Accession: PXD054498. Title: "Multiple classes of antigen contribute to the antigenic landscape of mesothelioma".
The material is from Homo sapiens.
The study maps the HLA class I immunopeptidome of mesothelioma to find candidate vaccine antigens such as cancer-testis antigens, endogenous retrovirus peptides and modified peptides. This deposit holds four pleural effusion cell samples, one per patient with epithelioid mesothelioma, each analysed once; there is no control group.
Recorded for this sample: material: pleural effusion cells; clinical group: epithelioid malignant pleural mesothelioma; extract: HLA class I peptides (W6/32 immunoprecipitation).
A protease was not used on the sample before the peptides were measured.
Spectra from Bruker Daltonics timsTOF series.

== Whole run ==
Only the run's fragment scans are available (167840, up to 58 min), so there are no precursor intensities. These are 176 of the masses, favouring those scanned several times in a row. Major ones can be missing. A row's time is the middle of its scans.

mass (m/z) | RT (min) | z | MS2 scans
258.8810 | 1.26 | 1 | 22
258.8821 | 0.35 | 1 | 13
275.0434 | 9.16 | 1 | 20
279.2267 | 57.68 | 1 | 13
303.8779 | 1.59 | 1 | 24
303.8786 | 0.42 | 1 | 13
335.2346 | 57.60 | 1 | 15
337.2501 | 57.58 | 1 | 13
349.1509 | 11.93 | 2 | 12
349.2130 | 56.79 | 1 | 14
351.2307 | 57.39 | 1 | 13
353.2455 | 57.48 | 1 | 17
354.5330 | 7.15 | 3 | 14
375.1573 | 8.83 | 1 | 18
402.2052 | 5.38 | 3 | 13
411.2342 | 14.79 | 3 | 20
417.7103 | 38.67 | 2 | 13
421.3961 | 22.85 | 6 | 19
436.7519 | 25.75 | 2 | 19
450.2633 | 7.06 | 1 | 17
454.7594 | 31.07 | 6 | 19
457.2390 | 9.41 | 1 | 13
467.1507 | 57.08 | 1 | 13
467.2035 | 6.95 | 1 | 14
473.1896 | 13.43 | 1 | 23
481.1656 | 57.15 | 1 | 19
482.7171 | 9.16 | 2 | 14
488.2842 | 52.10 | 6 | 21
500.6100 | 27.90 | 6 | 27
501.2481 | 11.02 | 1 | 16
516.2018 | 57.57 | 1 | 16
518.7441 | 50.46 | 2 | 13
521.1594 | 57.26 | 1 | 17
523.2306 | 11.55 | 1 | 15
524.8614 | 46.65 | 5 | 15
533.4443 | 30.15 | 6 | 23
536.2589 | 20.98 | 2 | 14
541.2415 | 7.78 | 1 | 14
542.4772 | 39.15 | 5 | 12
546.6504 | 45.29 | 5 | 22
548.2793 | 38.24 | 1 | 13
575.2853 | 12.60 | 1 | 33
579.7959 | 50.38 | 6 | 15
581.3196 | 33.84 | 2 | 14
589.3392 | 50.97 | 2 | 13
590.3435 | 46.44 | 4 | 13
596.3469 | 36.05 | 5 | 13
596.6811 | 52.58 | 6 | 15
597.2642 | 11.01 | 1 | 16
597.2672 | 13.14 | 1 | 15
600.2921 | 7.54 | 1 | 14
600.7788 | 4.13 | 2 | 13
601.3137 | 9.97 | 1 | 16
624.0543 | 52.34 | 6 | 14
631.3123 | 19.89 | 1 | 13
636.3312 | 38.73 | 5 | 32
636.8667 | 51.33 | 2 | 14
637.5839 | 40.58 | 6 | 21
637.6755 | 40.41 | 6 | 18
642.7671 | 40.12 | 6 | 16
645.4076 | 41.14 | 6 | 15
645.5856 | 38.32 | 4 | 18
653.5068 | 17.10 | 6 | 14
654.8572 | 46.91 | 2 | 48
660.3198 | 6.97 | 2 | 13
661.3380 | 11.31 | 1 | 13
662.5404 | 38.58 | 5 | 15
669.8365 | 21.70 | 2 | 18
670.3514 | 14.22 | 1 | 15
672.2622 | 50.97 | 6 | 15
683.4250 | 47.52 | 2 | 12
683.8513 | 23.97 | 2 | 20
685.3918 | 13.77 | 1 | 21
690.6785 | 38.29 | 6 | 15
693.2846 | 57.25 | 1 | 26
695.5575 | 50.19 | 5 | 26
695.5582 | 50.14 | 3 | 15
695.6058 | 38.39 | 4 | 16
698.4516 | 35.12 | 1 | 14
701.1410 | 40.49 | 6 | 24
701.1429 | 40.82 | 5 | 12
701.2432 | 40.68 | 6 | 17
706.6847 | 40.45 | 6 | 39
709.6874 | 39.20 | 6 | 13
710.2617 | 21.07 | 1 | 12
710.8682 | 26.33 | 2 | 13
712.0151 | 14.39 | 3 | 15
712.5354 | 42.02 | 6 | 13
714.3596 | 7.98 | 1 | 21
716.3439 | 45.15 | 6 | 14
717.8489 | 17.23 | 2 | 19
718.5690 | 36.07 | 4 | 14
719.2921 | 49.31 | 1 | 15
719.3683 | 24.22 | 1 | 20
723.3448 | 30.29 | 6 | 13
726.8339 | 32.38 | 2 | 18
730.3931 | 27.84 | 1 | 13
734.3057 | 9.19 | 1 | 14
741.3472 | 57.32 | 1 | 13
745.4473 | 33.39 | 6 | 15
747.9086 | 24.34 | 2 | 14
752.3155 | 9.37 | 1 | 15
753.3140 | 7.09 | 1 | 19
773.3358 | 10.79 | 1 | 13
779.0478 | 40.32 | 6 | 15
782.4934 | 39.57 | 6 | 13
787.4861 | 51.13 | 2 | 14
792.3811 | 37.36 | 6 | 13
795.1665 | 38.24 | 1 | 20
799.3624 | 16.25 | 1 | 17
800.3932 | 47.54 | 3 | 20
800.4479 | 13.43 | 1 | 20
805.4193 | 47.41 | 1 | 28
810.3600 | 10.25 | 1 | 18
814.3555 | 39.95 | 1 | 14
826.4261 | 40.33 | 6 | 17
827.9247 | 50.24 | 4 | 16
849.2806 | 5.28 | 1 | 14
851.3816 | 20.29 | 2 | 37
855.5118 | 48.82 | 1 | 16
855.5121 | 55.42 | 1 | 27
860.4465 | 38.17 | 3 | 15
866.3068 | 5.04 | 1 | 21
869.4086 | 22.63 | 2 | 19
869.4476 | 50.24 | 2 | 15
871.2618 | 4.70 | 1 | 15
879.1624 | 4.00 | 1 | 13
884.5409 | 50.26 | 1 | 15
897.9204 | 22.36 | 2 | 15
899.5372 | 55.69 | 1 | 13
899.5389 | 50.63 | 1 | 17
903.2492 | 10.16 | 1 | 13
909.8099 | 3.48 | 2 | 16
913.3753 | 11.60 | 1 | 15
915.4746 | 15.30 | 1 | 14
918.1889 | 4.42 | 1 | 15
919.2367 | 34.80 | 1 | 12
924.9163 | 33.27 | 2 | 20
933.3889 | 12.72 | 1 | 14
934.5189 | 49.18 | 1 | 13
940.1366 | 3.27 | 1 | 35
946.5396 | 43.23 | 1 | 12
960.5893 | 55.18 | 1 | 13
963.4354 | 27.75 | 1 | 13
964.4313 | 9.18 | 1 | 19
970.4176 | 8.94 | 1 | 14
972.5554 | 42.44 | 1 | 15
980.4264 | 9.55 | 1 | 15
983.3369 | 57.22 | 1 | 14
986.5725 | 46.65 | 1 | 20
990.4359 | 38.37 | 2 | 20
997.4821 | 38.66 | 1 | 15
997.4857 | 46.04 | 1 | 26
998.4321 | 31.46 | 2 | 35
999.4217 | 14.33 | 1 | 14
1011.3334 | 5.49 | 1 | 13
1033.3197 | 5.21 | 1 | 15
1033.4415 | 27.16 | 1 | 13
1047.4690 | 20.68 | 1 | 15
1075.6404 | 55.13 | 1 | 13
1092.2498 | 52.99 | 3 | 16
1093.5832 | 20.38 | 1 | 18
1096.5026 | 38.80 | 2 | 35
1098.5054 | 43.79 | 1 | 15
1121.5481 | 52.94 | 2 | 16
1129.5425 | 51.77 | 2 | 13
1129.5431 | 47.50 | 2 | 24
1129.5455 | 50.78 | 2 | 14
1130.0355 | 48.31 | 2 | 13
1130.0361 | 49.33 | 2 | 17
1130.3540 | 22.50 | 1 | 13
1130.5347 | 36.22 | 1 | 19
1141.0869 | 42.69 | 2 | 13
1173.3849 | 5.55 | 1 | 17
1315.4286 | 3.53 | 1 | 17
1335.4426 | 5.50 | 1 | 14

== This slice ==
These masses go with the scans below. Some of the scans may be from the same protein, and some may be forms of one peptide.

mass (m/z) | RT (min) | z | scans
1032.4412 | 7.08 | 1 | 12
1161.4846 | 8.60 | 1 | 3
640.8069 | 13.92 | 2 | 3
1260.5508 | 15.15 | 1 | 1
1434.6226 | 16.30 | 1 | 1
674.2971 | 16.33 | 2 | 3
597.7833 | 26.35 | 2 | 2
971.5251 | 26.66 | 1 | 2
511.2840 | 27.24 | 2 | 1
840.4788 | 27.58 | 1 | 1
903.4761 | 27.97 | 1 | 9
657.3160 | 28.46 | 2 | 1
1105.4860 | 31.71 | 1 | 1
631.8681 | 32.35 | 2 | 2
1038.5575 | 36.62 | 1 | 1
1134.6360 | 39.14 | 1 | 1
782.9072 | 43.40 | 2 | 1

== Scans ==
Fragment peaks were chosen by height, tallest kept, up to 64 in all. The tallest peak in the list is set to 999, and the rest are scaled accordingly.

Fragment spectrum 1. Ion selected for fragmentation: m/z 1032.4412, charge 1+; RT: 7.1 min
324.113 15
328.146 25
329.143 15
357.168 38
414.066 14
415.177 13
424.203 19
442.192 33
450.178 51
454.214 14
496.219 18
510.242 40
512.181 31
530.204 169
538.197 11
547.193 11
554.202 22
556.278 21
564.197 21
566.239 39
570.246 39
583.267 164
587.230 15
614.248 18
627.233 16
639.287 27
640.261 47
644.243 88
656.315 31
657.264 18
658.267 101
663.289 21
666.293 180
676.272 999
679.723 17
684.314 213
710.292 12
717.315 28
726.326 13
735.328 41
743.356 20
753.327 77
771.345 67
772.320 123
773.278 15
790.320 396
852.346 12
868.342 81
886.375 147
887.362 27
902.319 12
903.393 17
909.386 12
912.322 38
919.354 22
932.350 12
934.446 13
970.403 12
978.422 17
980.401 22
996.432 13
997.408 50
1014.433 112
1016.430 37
Rank 1: IENPETSDQ 0.99
Protein: Glycophorin-A (GYPA, P02724)
Peak assignments:
internal-PET 328.15
internal-PETS 415.18
internal-NPET 442.19
y4 450.18
internal-PETSD 530.20
b5-NH3 566.24
b5 583.27
a6 656.32
y6-H2O 658.27
y6 676.27
b6 684.31
a7 743.36
b7-H2O 753.33
b7 771.35
y7 790.32
b8 886.38
y8-NH3 902.32
y8 919.35
p-H2O 1014.43

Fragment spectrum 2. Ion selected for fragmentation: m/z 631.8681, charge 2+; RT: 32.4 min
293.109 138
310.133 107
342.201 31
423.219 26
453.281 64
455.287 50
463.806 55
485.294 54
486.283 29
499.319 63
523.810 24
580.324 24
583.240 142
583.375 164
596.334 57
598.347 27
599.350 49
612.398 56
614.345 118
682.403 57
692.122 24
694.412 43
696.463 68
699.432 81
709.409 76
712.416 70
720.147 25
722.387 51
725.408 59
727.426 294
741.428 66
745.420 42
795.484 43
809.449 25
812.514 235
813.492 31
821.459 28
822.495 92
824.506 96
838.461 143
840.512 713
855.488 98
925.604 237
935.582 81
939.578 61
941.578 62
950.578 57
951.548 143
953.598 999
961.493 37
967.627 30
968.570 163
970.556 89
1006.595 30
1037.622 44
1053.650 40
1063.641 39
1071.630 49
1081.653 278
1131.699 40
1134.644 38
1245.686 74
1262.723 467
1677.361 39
Rank 1: KEIKDILIQY 0.99
Protein: Small ribosomal subunit protein uS9 (RPS16, P62249)
Peak assignments:
y2-NH3 293.11
y2 310.13
internal-DIL 342.20
y3 423.22
internal-DILI 455.29
b4 499.32
b5-H2O 596.33
b5 614.35
a6 699.43
b6-H2O 709.41
b6 727.43
a7 812.51
b7-H2O 822.50
b7 840.51
a8 925.60
b8-H2O 935.58
b8 953.60
a9 1053.65
b9-H2O 1063.64
b9 1081.65
y9 1134.64
p 1262.72

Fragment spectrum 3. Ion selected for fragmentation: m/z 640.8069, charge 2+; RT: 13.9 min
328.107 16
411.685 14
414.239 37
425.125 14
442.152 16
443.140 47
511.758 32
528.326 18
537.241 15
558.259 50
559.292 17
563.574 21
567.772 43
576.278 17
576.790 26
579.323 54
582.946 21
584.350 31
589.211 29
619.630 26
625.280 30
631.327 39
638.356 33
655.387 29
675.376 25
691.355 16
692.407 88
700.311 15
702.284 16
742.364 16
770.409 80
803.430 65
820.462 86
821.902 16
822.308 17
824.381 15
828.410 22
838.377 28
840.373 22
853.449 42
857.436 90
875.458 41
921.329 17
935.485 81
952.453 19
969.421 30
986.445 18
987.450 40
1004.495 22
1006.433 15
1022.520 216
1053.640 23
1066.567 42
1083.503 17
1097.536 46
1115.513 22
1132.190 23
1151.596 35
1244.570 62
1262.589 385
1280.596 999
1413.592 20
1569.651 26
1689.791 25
Rank 1: EESDQIREKF 0.99
Protein: Pre-mRNA-splicing factor ATP-dependent RNA helicase PRP16 (DHX38, Q92620)
Peak assignments:
b3-H2O 328.11
internal-REK 414.24
b4-H2O 443.14
y8^2 511.76
b9^2 558.26
y9-NH3^2 567.77
y9^2 576.28
y4 579.32
b5 589.21
y5-NH3 675.38
y5 692.41
b6 702.28
y6-NH3 803.43
y6 820.46
b7-H2O 840.37
y7 935.49
b8-H2O 969.42
b8 987.45
y8-H2O 1004.50
y8 1022.52
b9-H2O 1097.54
b9 1115.51
y9 1151.60
p 1280.60

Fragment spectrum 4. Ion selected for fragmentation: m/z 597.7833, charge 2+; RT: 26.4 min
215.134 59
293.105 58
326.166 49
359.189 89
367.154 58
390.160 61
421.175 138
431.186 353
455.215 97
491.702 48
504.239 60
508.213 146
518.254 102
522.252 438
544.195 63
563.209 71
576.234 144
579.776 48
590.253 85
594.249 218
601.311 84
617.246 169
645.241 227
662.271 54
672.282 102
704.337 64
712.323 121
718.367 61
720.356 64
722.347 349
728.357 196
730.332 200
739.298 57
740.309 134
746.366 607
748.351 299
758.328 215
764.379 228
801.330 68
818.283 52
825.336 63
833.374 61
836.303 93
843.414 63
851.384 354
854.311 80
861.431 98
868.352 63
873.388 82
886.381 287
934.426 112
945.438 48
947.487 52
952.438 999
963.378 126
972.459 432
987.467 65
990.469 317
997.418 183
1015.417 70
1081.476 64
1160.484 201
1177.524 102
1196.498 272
Rank 1: EITEKYPEW 0.99
Protein: Peroxisomal biogenesis factor 19 (PEX19, P40855)
Peak assignments:
a2 215.13
b3-H2O 326.17
internal-TEK 359.19
internal-YPE 390.16
y3 431.19
b4-H2O 455.22
internal-EKYP 518.25
internal-TEKY 522.25
y4-H2O 576.23
y4 594.25
b5 601.31
y5-H2O 704.34
y5 722.35
b6-H2O 746.37
b6 764.38
y6-H2O 833.37
b7-H2O 843.41
y6 851.38
b7 861.43
y7-H2O 934.43
y7 952.44
b8-H2O 972.46
b8 990.47

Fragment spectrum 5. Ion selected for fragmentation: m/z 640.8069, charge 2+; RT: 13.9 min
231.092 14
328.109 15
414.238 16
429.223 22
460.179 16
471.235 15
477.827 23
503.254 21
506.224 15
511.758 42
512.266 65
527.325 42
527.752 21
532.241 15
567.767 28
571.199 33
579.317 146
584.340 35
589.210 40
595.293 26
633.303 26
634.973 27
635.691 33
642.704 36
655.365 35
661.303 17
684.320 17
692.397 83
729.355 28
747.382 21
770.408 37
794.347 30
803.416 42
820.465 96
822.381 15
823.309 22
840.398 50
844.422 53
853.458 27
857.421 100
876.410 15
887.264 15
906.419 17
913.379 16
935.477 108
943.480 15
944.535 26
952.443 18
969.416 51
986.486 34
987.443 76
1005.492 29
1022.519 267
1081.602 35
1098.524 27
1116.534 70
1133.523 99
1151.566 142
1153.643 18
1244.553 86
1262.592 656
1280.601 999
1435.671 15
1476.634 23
The same precursor as scan 3 and at about the same time. Recurring here: scan 3's b5, b8, y4, y5, y6, y7, y8 and y8^2.
Rank 1: EESDQIREKF 0.99
Protein: Pre-mRNA-splicing factor ATP-dependent RNA helicase PRP16 (DHX38, Q92620)
Peak assignments:
a2 231.09
b3-H2O 328.11
internal-REK 414.24
y8-NH3^2 503.25
y8^2 511.76
internal-IREK 527.33
y9-NH3^2 567.77
b5-H2O 571.20
y4 579.32
b5 589.21
y5 692.40
y6-NH3 803.42
y6 820.47
b7-H2O 840.40
y7 935.48
b8-H2O 969.42
b8 987.44
y8-NH3 1005.49
y8 1022.52
b9-NH3 1098.52
y9-H2O 1133.52
y9 1151.57
p 1280.60

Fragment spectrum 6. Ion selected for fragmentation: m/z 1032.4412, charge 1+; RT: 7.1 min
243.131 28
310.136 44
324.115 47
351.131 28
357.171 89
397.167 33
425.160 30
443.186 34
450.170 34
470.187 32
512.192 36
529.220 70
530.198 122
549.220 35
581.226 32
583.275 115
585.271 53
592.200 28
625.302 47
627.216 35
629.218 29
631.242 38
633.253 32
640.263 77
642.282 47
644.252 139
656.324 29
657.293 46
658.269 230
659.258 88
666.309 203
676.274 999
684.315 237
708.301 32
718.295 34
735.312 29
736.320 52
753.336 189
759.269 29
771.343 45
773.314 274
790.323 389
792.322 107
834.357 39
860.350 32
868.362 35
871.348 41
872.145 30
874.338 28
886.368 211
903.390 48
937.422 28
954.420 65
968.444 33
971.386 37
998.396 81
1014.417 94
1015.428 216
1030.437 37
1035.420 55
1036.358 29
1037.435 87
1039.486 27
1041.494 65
The same precursor as scan 1 and at about the same time. Recurring here: that scan's b5, b6, b7, b8, y4, y6 and y7.
Rank 1: IENPETSDQ 0.99
Protein: Glycophorin-A (GYPA, P02724)
Peak assignments:
b2 243.13
b3 357.17
y4 450.17
internal-ENPE 470.19
internal-PETSD 530.20
b5 583.28
a6 656.32
y6-H2O 658.27
y6-NH3 659.26
b6-H2O 666.31
y6 676.27
b6 684.32
b7-H2O 753.34
b7 771.34
y7 790.32
b8-H2O 868.36
b8 886.37
p-H2O 1014.42
p-NH3 1015.43

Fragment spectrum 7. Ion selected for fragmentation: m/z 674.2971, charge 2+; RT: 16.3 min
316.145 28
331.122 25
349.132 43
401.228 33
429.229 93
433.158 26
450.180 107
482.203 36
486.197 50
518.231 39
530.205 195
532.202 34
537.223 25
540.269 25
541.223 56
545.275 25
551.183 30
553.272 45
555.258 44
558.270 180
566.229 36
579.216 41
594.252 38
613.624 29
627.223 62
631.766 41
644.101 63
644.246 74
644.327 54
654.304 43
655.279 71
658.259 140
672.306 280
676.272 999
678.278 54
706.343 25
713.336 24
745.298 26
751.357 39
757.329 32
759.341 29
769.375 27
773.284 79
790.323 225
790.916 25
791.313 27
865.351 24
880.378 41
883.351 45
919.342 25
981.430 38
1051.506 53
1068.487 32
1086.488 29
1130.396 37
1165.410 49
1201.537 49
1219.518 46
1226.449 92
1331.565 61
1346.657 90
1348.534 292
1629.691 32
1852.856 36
Compared with scan 1, this peptide measures about 315.15 Da heavier. The peaks in common include scan 1's y4, y6, y7 and y8. Shifted by that mass: that scan's b7 to 1086.49 (b10 here), b8 to 1201.54 (b11 here).
Rank 1: SVEIENPETSDQ 0.99
Protein: Glycophorin-A (GYPA, P02724)
Peak assignments:
b3 316.15
y3-H2O 331.12
y3 349.13
b4 429.23
y4-NH3 433.16
y4 450.18
internal-PETSD 530.21
b5-H2O 540.27
b5 558.27
y5 579.22
a6 644.33
b6-H2O 654.30
b6-NH3 655.28
y6-H2O 658.26
b6 672.31
y6 676.27
b7-H2O 751.36
b7 769.38
y7-NH3 773.28
y7 790.32
y7 13C 791.31
b8-H2O 880.38
y8 919.34
b9-H2O 981.43
b10-H2O 1068.49
b10 1086.49
b11 1201.54

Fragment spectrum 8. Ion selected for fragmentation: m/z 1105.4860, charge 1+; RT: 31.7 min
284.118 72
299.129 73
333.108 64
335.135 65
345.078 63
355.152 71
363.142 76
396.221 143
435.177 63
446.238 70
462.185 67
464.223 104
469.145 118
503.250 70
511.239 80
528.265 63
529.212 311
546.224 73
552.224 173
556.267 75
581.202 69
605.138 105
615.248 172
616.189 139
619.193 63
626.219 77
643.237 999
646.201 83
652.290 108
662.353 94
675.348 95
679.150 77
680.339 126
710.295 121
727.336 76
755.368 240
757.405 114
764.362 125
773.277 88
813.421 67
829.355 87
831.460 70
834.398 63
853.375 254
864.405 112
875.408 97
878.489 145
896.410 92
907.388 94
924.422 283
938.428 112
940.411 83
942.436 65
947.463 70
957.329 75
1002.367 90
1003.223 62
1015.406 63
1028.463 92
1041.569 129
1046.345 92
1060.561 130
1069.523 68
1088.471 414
Rank 1: DEFHNPLAY 0.99
Protein: Pre-mRNA-splicing factor ATP-dependent RNA helicase PRP16 (DHX38, Q92620)
Peak assignments:
internal-NPLA 396.22
b4 529.21
a5 615.25
b5-NH3 626.22
b5 643.24
b7 853.38
b8-NH3 907.39
b8 924.42
p-NH3 1088.47

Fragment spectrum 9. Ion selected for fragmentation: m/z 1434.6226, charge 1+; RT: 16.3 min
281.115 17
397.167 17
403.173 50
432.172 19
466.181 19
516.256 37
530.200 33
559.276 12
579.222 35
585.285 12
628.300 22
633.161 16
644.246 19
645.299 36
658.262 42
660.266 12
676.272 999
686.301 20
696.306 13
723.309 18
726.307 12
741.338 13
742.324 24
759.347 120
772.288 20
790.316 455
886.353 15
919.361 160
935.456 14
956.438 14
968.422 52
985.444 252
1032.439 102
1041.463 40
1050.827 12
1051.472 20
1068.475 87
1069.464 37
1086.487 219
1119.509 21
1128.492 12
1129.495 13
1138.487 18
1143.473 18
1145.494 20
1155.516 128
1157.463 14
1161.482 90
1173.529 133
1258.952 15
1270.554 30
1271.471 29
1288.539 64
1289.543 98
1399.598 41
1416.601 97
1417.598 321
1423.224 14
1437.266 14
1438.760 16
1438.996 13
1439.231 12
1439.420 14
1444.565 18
Compared with scan 7, this peptide measures about 87.04 Da heavier. The peaks in common include that scan's y5, y6, y7 and y8. Shifted by that mass: that scan's b3 to 403.17 (b4 here), b4 to 516.26 (b5 here), b5 to 645.30 (b6 here), b6 to 759.35 (b7 here), b10 to 1173.53 (b11 here).
Rank 1: SSVEIENPETSDQ 0.99
Protein: Glycophorin-A (GYPA, P02724)
Peak assignments:
b4 403.17
y4-H2O 432.17
b5 516.26
internal-PETSD 530.20
y5 579.22
b6 645.30
y6-H2O 658.26
y6 676.27
b7-H2O 741.34
b7-NH3 742.32
b7 759.35
y7 790.32
y8 919.36
b9-NH3 968.42
b9 985.44
y9 1032.44
b10-H2O 1068.48
b10-NH3 1069.46
b10 1086.49
y10-H2O 1143.47
b11-H2O 1155.52
y10 1161.48
b11 1173.53
b12-H2O 1270.55
b12 1288.54
b12 13C 1289.54
p-H2O 1416.60
p-NH3 1417.60

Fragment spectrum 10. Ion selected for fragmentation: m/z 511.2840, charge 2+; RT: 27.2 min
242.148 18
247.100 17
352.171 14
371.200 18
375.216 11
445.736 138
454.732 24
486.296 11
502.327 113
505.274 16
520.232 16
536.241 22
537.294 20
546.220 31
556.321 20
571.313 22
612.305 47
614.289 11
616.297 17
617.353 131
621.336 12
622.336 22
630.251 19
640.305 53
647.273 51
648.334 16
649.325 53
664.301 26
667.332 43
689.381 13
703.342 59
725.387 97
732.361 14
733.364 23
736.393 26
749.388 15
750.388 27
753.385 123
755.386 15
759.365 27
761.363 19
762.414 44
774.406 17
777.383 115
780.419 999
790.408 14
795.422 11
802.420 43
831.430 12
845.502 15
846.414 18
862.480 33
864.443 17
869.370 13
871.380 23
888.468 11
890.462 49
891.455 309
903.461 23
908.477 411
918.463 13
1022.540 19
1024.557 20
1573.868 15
Rank 1: IQYDRTLL 0.99
Protein: Small ribosomal subunit protein uS9 (RPS16, P62249)
Peak assignments:
b2 242.15
b7^2 445.74
y7^2 454.73
y4 502.33
b4 520.23
internal-YDRT 536.24
y5 617.35
a6 749.39
b6-H2O 759.37
y6-H2O 762.41
b6 777.38
y6 780.42
a7 862.48
b7 890.46
y7-NH3 891.46
y7 908.48

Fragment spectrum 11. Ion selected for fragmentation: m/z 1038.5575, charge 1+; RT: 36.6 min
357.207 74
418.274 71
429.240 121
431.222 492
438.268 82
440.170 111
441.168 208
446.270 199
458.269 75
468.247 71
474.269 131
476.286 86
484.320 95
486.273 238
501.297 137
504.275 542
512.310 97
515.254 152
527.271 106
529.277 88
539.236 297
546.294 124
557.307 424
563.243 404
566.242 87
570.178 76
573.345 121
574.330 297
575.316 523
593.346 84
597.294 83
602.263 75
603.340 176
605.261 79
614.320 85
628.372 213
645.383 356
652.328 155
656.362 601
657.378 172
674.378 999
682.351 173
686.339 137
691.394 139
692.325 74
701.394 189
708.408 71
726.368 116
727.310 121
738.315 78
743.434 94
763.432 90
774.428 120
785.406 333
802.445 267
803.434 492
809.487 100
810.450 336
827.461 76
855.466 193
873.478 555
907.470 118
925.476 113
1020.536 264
Rank 1: EVKFAVQAF 0.99
Protein: Germinal-center associated nuclear protein (MCM3AP, O60318)
Peak assignments:
b3 357.21
internal-VKFA 446.27
a4 476.29
b4-H2O 486.27
b4 504.28
b5-H2O 557.31
b5 575.32
b6-H2O 656.36
b6-NH3 657.38
b6 674.38
y6 682.35
b7-NH3 785.41
b7 802.45
y7 810.45
b8-H2O 855.47
b8 873.48
p-H2O 1020.54

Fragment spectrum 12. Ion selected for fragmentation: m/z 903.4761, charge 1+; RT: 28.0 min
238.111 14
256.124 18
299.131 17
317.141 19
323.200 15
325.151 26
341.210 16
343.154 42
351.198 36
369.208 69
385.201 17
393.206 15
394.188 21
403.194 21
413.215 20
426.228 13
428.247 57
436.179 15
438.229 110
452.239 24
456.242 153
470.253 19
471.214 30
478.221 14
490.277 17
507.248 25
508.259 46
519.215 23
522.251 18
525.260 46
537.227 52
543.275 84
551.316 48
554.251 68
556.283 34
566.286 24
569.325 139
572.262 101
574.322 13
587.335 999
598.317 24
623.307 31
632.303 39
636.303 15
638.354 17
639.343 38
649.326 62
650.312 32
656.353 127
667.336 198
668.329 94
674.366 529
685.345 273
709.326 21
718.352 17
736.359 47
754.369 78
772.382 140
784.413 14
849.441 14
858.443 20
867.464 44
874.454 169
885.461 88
Rank 1: TQSPGTLSL 0.99
Protein: Immunoglobulin kappa variable 3-20 (IGKV3-20, P01619)
Peak assignments:
internal-PGT 256.12
b3 317.14
internal-SPGT 343.15
internal-PGTL 369.21
internal-PGTLS 456.24
b5 471.21
y5 490.28
b6-H2O 554.25
y6-H2O 569.33
b6 572.26
y6 587.34
y7-H2O 656.35
b7-H2O 667.34
b7-H2O 13C 668.33
y7 674.37
b7 685.35
b8-H2O 754.37
b8 772.38
y8-H2O 784.41
p-H2O 885.46

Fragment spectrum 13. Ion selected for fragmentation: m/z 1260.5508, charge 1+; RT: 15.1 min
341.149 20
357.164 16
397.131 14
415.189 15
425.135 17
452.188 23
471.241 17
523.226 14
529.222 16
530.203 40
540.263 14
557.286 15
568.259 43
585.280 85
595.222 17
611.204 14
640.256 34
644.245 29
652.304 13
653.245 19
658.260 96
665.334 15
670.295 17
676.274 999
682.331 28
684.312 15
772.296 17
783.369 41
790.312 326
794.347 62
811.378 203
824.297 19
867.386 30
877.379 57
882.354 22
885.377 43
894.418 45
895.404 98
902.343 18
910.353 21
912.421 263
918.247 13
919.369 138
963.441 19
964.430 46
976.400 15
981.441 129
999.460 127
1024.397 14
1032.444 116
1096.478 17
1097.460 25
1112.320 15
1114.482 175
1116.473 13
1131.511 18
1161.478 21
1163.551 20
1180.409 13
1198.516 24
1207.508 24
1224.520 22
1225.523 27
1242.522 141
Against scan 7, this peptide measures about 87.04 Da lighter. The peaks in common include that scan's y6 and y7. Shifted by that mass: that scan's b5 to 471.24 (b4 here), b6 to 585.28 (b5 here), b7 to 682.33 (b6 here), b10 to 999.46 (b9 here), b11 to 1114.48 (b10 here).
Rank 1: VEIENPETSDQ 0.99
Protein: Glycophorin-A (GYPA, P02724)
Peak assignments:
internal-ENP 341.15
b4 471.24
internal-PETSD 530.20
a5 557.29
b5-NH3 568.26
b5 585.28
y6-H2O 658.26
y6 676.27
b6 682.33
y7-H2O 772.30
y7 790.31
b7-NH3 794.35
b7 811.38
b8-H2O 894.42
b8-NH3 895.40
y8-NH3 902.34
b8 912.42
y8 919.37
b9-H2O 981.44
b9 999.46
y9 1032.44
b10-H2O 1096.48
b10-NH3 1097.46
b10 1114.48
y10 1161.48
p-H2O 1242.52

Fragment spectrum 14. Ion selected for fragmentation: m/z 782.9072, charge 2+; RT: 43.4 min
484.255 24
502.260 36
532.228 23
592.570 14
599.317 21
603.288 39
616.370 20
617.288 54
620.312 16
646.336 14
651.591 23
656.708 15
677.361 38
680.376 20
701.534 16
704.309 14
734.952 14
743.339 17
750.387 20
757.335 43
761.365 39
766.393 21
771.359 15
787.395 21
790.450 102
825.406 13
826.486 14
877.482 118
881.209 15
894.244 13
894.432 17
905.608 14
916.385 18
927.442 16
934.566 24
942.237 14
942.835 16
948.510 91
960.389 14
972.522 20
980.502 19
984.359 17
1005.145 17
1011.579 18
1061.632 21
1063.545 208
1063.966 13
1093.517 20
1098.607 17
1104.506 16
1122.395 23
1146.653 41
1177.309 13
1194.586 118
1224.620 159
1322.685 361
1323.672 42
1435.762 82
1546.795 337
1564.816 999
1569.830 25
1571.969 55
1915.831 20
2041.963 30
Rank 1: EIKMDASLGNLFAR 0.99
Protein: Protein FAM3C (FAM3C, Q92520)
Peak assignments:
b4-H2O 484.26
b4 502.26
b5 617.29
y6 677.36
b7-H2O 757.34
y7 790.45
y8 877.48
b9-H2O 927.44
y9 948.51
y10 1063.55
y11 1194.59
y12 1322.69
y12 13C 1323.67
y13 1435.76
p 1564.82

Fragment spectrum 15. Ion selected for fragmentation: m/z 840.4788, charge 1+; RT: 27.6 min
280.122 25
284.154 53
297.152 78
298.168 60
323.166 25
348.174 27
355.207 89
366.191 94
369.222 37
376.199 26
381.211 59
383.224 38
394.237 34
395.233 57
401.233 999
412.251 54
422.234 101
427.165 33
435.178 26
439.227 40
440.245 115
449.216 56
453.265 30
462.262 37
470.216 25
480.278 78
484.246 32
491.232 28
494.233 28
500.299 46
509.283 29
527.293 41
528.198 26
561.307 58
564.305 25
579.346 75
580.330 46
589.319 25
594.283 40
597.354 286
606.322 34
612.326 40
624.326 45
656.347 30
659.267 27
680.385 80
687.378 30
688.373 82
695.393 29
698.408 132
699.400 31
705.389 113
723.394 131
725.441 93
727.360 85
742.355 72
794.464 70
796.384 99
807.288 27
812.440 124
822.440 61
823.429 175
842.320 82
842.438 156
Rank 1: AATPVPSVV 0.99
Protein: RISC-loading complex subunit TARBP2 (TARBP2, Q15633)
Peak assignments:
internal-VPS 284.15
internal-TPV 298.17
b4-H2O 323.17
internal-PVPS 381.21
y4-H2O 383.22
y4 401.23
a5 412.25
b5-H2O 422.23
b5 440.25
internal-PVPSV 480.28
y5 500.30
y6-H2O 579.35
y6 597.35
b7-H2O 606.32
b7 624.33
y7-H2O 680.39
a8 695.39
y7 698.41
y7 13C 699.40
b8-H2O 705.39
b8 723.39

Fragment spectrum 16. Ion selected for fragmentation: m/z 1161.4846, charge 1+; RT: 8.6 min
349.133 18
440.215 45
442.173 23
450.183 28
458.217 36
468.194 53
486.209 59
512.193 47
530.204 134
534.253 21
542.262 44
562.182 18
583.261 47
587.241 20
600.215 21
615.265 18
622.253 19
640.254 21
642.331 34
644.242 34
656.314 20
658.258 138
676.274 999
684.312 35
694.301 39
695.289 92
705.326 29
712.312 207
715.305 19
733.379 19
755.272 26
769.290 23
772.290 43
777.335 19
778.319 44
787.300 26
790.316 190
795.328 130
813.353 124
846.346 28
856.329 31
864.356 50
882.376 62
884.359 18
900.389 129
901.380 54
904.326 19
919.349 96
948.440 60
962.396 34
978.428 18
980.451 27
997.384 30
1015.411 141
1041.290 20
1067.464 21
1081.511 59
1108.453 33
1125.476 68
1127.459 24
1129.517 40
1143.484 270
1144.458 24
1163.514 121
Compared with scan 13, the neutral mass is about 99.07 Da lighter. Shared peaks include scan 13's y6, y7 and y8. Shifted by that mass: that scan's b5 to 486.21 (b4 here), b6 to 583.26 (b5 here), b7 to 712.31 (b6 here), b8 to 813.35 (b7 here), b9 to 900.39 (b8 here).
Rank 1: EIENPETSDQ 0.99
Protein: Glycophorin-A (GYPA, P02724)
Peak assignments:
y3 349.13
y4 450.18
a4 458.22
b4 486.21
internal-PETSD 530.20
b5 583.26
y6-H2O 658.26
y6 676.27
a6 684.31
b6-H2O 694.30
b6-NH3 695.29
b6 712.31
y7-H2O 772.29
y7 790.32
b7 813.35
b8-H2O 882.38
b8 900.39
b8 13C 901.38
y8 919.35
b9-H2O 997.38
b9 1015.41
p-H2O 1143.48
p-NH3 1144.46

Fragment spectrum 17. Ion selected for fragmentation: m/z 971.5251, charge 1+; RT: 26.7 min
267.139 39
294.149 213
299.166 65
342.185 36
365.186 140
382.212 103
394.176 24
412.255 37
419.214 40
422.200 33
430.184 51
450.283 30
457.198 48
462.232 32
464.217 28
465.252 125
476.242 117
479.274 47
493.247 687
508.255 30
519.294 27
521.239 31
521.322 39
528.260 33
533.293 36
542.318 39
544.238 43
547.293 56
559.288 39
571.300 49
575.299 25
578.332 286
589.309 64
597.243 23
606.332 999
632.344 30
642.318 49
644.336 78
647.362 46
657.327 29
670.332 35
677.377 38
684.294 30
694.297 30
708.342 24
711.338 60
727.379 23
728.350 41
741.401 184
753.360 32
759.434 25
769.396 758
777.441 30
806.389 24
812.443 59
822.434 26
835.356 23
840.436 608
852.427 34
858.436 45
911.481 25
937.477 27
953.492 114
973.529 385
Rank 1: GHVAQIYAI 0.99
Protein: Small ribosomal subunit protein uS9 (RPS16, P62249)
Peak assignments:
b3 294.15
internal-VAQ 299.17
b4 365.19
internal-VAQI 412.26
a5 465.25
b5-NH3 476.24
y4 479.27
b5 493.25
a6 578.33
b6-NH3 589.31
b6 606.33
a7 741.40
b7 769.40
y7 777.44
a8 812.44
b8-H2O 822.43
b8 840.44
p-H2O 953.49

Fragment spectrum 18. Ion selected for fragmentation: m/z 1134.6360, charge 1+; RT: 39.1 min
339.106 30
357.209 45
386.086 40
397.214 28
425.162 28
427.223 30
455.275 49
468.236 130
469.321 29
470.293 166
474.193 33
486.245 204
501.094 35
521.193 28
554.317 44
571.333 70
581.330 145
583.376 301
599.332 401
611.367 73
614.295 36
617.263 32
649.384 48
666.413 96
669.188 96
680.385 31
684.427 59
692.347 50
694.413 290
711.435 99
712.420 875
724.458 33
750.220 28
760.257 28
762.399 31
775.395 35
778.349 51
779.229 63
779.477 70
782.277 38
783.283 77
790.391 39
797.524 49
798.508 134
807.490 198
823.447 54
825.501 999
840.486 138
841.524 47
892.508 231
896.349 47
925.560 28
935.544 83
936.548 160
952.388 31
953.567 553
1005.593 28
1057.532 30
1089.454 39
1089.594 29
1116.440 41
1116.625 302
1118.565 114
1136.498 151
Compared with scan 2, the neutral mass is about 128.09 Da lighter. Shifted by that mass: that scan's b5 to 486.25 (b4 here), b6 to 599.33 (b5 here), b7 to 712.42 (b6 here), b8 to 825.50 (b7 here), b9 to 953.57 (b8 here).
Rank 1: EIKDILIQY 0.99
Protein: Small ribosomal subunit protein uS9 (RPS16, P62249)
Peak assignments:
internal-IKD 357.21
b4-H2O 468.24
internal-IKDI 470.29
b4 486.25
a5 571.33
b5-H2O 581.33
b5 599.33
y5 649.38
a6 684.43
b6-H2O 694.41
b6 712.42
b7-H2O 807.49
b7 825.50
y7 892.51
a8 925.56
b8-H2O 935.54
b8-NH3 936.55
b8 953.57
y8 1005.59
p-H2O 1116.63

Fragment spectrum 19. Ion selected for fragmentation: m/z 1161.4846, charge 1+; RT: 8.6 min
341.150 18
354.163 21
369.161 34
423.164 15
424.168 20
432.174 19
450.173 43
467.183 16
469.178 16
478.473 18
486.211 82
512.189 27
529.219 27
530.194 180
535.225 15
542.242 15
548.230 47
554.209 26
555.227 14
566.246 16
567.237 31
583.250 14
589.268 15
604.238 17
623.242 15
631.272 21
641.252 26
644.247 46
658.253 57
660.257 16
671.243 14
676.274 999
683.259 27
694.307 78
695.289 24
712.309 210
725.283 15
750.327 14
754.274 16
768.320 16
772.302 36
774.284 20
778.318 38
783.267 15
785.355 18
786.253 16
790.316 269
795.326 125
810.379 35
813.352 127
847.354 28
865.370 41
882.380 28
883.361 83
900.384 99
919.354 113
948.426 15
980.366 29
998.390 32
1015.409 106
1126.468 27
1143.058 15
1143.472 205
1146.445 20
The same precursor as scan 16 and at about the same time. Recurring here: that scan's b6, b7, b8, b9, y4, y6, y7 and y8.
Rank 1: EIENPETSDQ 0.99
Protein: Glycophorin-A (GYPA, P02724)
Peak assignments:
y4-H2O 432.17
y4 450.17
b4 486.21
b5-NH3 566.25
b5 583.25
y6-H2O 658.25
y6 676.27
b6-H2O 694.31
b6-NH3 695.29
b6 712.31
y7-H2O 772.30
a7 785.36
y7 790.32
b7-H2O 795.33
b7 813.35
b8-H2O 882.38
b8-NH3 883.36
b8 900.38
y8 919.35
b9-NH3 998.39
b9 1015.41
p-H2O 1143.47

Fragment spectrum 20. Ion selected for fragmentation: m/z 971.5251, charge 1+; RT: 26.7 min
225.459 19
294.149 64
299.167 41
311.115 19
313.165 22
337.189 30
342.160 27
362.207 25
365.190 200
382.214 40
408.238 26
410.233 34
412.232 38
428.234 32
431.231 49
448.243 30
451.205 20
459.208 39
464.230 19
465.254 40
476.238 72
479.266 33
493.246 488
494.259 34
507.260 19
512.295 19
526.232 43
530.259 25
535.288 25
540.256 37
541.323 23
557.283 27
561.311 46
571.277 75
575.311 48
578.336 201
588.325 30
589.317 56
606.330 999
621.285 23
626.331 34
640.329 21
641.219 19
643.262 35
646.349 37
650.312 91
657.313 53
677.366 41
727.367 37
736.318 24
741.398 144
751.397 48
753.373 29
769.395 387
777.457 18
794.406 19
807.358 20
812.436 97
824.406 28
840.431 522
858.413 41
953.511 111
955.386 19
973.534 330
Same precursor as scan 17 and at about the same time. Recurring here: scan 17's b3, b4, b5, b6, b7, b8 and y7.
Rank 1: GHVAQIYAI 0.99
Protein: Small ribosomal subunit protein uS9 (RPS16, P62249)
Peak assignments:
b3 294.15
internal-VAQ 299.17
b4 365.19
a5 465.25
b5 493.25
a6 578.34
b6-H2O 588.33
b6 606.33
a7 741.40
b7 769.40
y7 777.46
a8 812.44
b8 840.43
p-H2O 953.51

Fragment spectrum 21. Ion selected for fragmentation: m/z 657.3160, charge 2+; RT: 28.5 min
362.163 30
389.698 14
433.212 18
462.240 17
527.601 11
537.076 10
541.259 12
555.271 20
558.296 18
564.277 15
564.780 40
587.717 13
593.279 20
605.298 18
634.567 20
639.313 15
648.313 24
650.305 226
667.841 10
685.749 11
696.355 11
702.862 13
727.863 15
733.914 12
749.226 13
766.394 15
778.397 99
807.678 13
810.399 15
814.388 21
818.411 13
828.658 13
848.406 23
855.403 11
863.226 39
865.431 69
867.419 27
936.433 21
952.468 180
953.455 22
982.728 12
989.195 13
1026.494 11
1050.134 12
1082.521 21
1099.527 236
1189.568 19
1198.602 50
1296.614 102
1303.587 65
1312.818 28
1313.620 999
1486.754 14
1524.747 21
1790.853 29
Rank 1: DVFSSKGMTRW 0.99
Protein: Ras association domain-containing protein 6 (RASSF6, Q6ZTQ3)
Peak assignments:
b3 362.16
y6^2 389.70
y7^2 433.21
y3 462.24
y9-H2O^2 541.26
b10^2 555.27
y4 593.28
p-H2O^2 648.31
y5 650.31
y6 778.40
y7-NH3 848.41
y7 865.43
b9-NH3 936.43
y8 952.47
b9 953.46
y9-NH3 1082.52
y9 1099.53
y10 1198.60
p 1313.62

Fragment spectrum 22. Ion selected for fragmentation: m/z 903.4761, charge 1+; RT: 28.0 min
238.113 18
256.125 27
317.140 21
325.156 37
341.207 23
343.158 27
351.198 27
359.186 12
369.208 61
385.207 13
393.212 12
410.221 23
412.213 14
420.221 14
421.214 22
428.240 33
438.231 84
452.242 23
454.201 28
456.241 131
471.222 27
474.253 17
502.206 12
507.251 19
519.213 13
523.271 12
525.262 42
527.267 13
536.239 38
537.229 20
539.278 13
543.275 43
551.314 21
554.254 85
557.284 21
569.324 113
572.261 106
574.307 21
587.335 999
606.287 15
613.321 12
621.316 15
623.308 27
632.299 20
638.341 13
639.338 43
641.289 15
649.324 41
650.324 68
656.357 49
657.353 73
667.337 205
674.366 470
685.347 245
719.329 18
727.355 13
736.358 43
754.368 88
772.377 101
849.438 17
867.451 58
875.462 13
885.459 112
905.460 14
The same precursor as scan 12 and at about the same time. Recurring here: scan 12's b3, b5, b6, b7, b8, y6 and y7.
Rank 1: TQSPGTLSL 0.99
Protein: Immunoglobulin kappa variable 3-20 (IGKV3-20, P01619)
Peak assignments:
internal-PGT-H2O 238.11
internal-PGT 256.13
b3 317.14
internal-SPGT 343.16
internal-GTLS 359.19
internal-PGTL 369.21
internal-PGTLS 456.24
b5 471.22
b6-H2O 554.25
y6-H2O 569.32
b6 572.26
y6 587.34
y7-H2O 656.36
a7 657.35
b7-H2O 667.34
y7 674.37
b7 685.35
b8-H2O 754.37
b8 772.38
p-H2O 885.46

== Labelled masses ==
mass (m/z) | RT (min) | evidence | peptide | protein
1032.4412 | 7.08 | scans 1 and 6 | IENPETSDQ | GYPA
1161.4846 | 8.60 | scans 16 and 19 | EIENPETSDQ | GYPA
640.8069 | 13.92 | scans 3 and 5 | EESDQIREKF | DHX38
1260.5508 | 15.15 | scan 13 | VEIENPETSDQ | GYPA
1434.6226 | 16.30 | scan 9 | SSVEIENPETSDQ | GYPA
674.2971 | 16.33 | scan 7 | SVEIENPETSDQ | GYPA
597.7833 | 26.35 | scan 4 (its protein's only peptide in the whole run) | EITEKYPEW | PEX19 (rests on one peptide)
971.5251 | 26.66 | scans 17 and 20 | GHVAQIYAI | RPS16
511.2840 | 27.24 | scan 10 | IQYDRTLL | RPS16
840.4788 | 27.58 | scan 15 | AATPVPSVV | TARBP2
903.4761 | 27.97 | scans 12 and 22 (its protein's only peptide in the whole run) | TQSPGTLSL | IGKV3-20 (rests on one peptide)
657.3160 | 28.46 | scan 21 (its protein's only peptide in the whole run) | DVFSSKGMTRW | RASSF6 (rests on one peptide)
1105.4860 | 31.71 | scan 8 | DEFHNPLAY | DHX38
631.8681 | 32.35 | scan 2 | KEIKDILIQY | RPS16
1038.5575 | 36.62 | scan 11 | EVKFAVQAF | MCM3AP
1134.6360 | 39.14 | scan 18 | EIKDILIQY | RPS16
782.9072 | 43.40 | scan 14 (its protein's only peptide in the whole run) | EIKMDASLGNLFAR | FAM3C (rests on one peptide)

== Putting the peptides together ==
- Scans 1, 6, 7, 9, 13, 16 and 19: 5 peptides of Glycophorin-A (GYPA, P02724). These scans cover residues 138-150 of its 150 residues.
- Scans 2, 10, 17, 18 and 20: 4 peptides of Small ribosomal subunit protein uS9 (RPS16, P62249). These scans cover residues 76-84 and 106-120 of its 146 residues.
- Scans 3, 5 and 8: 2 peptides of Pre-mRNA-splicing factor ATP-dependent RNA helicase PRP16 (DHX38, Q92620). These scans cover residues 334-342 and 992-1001 of its 1227 residues.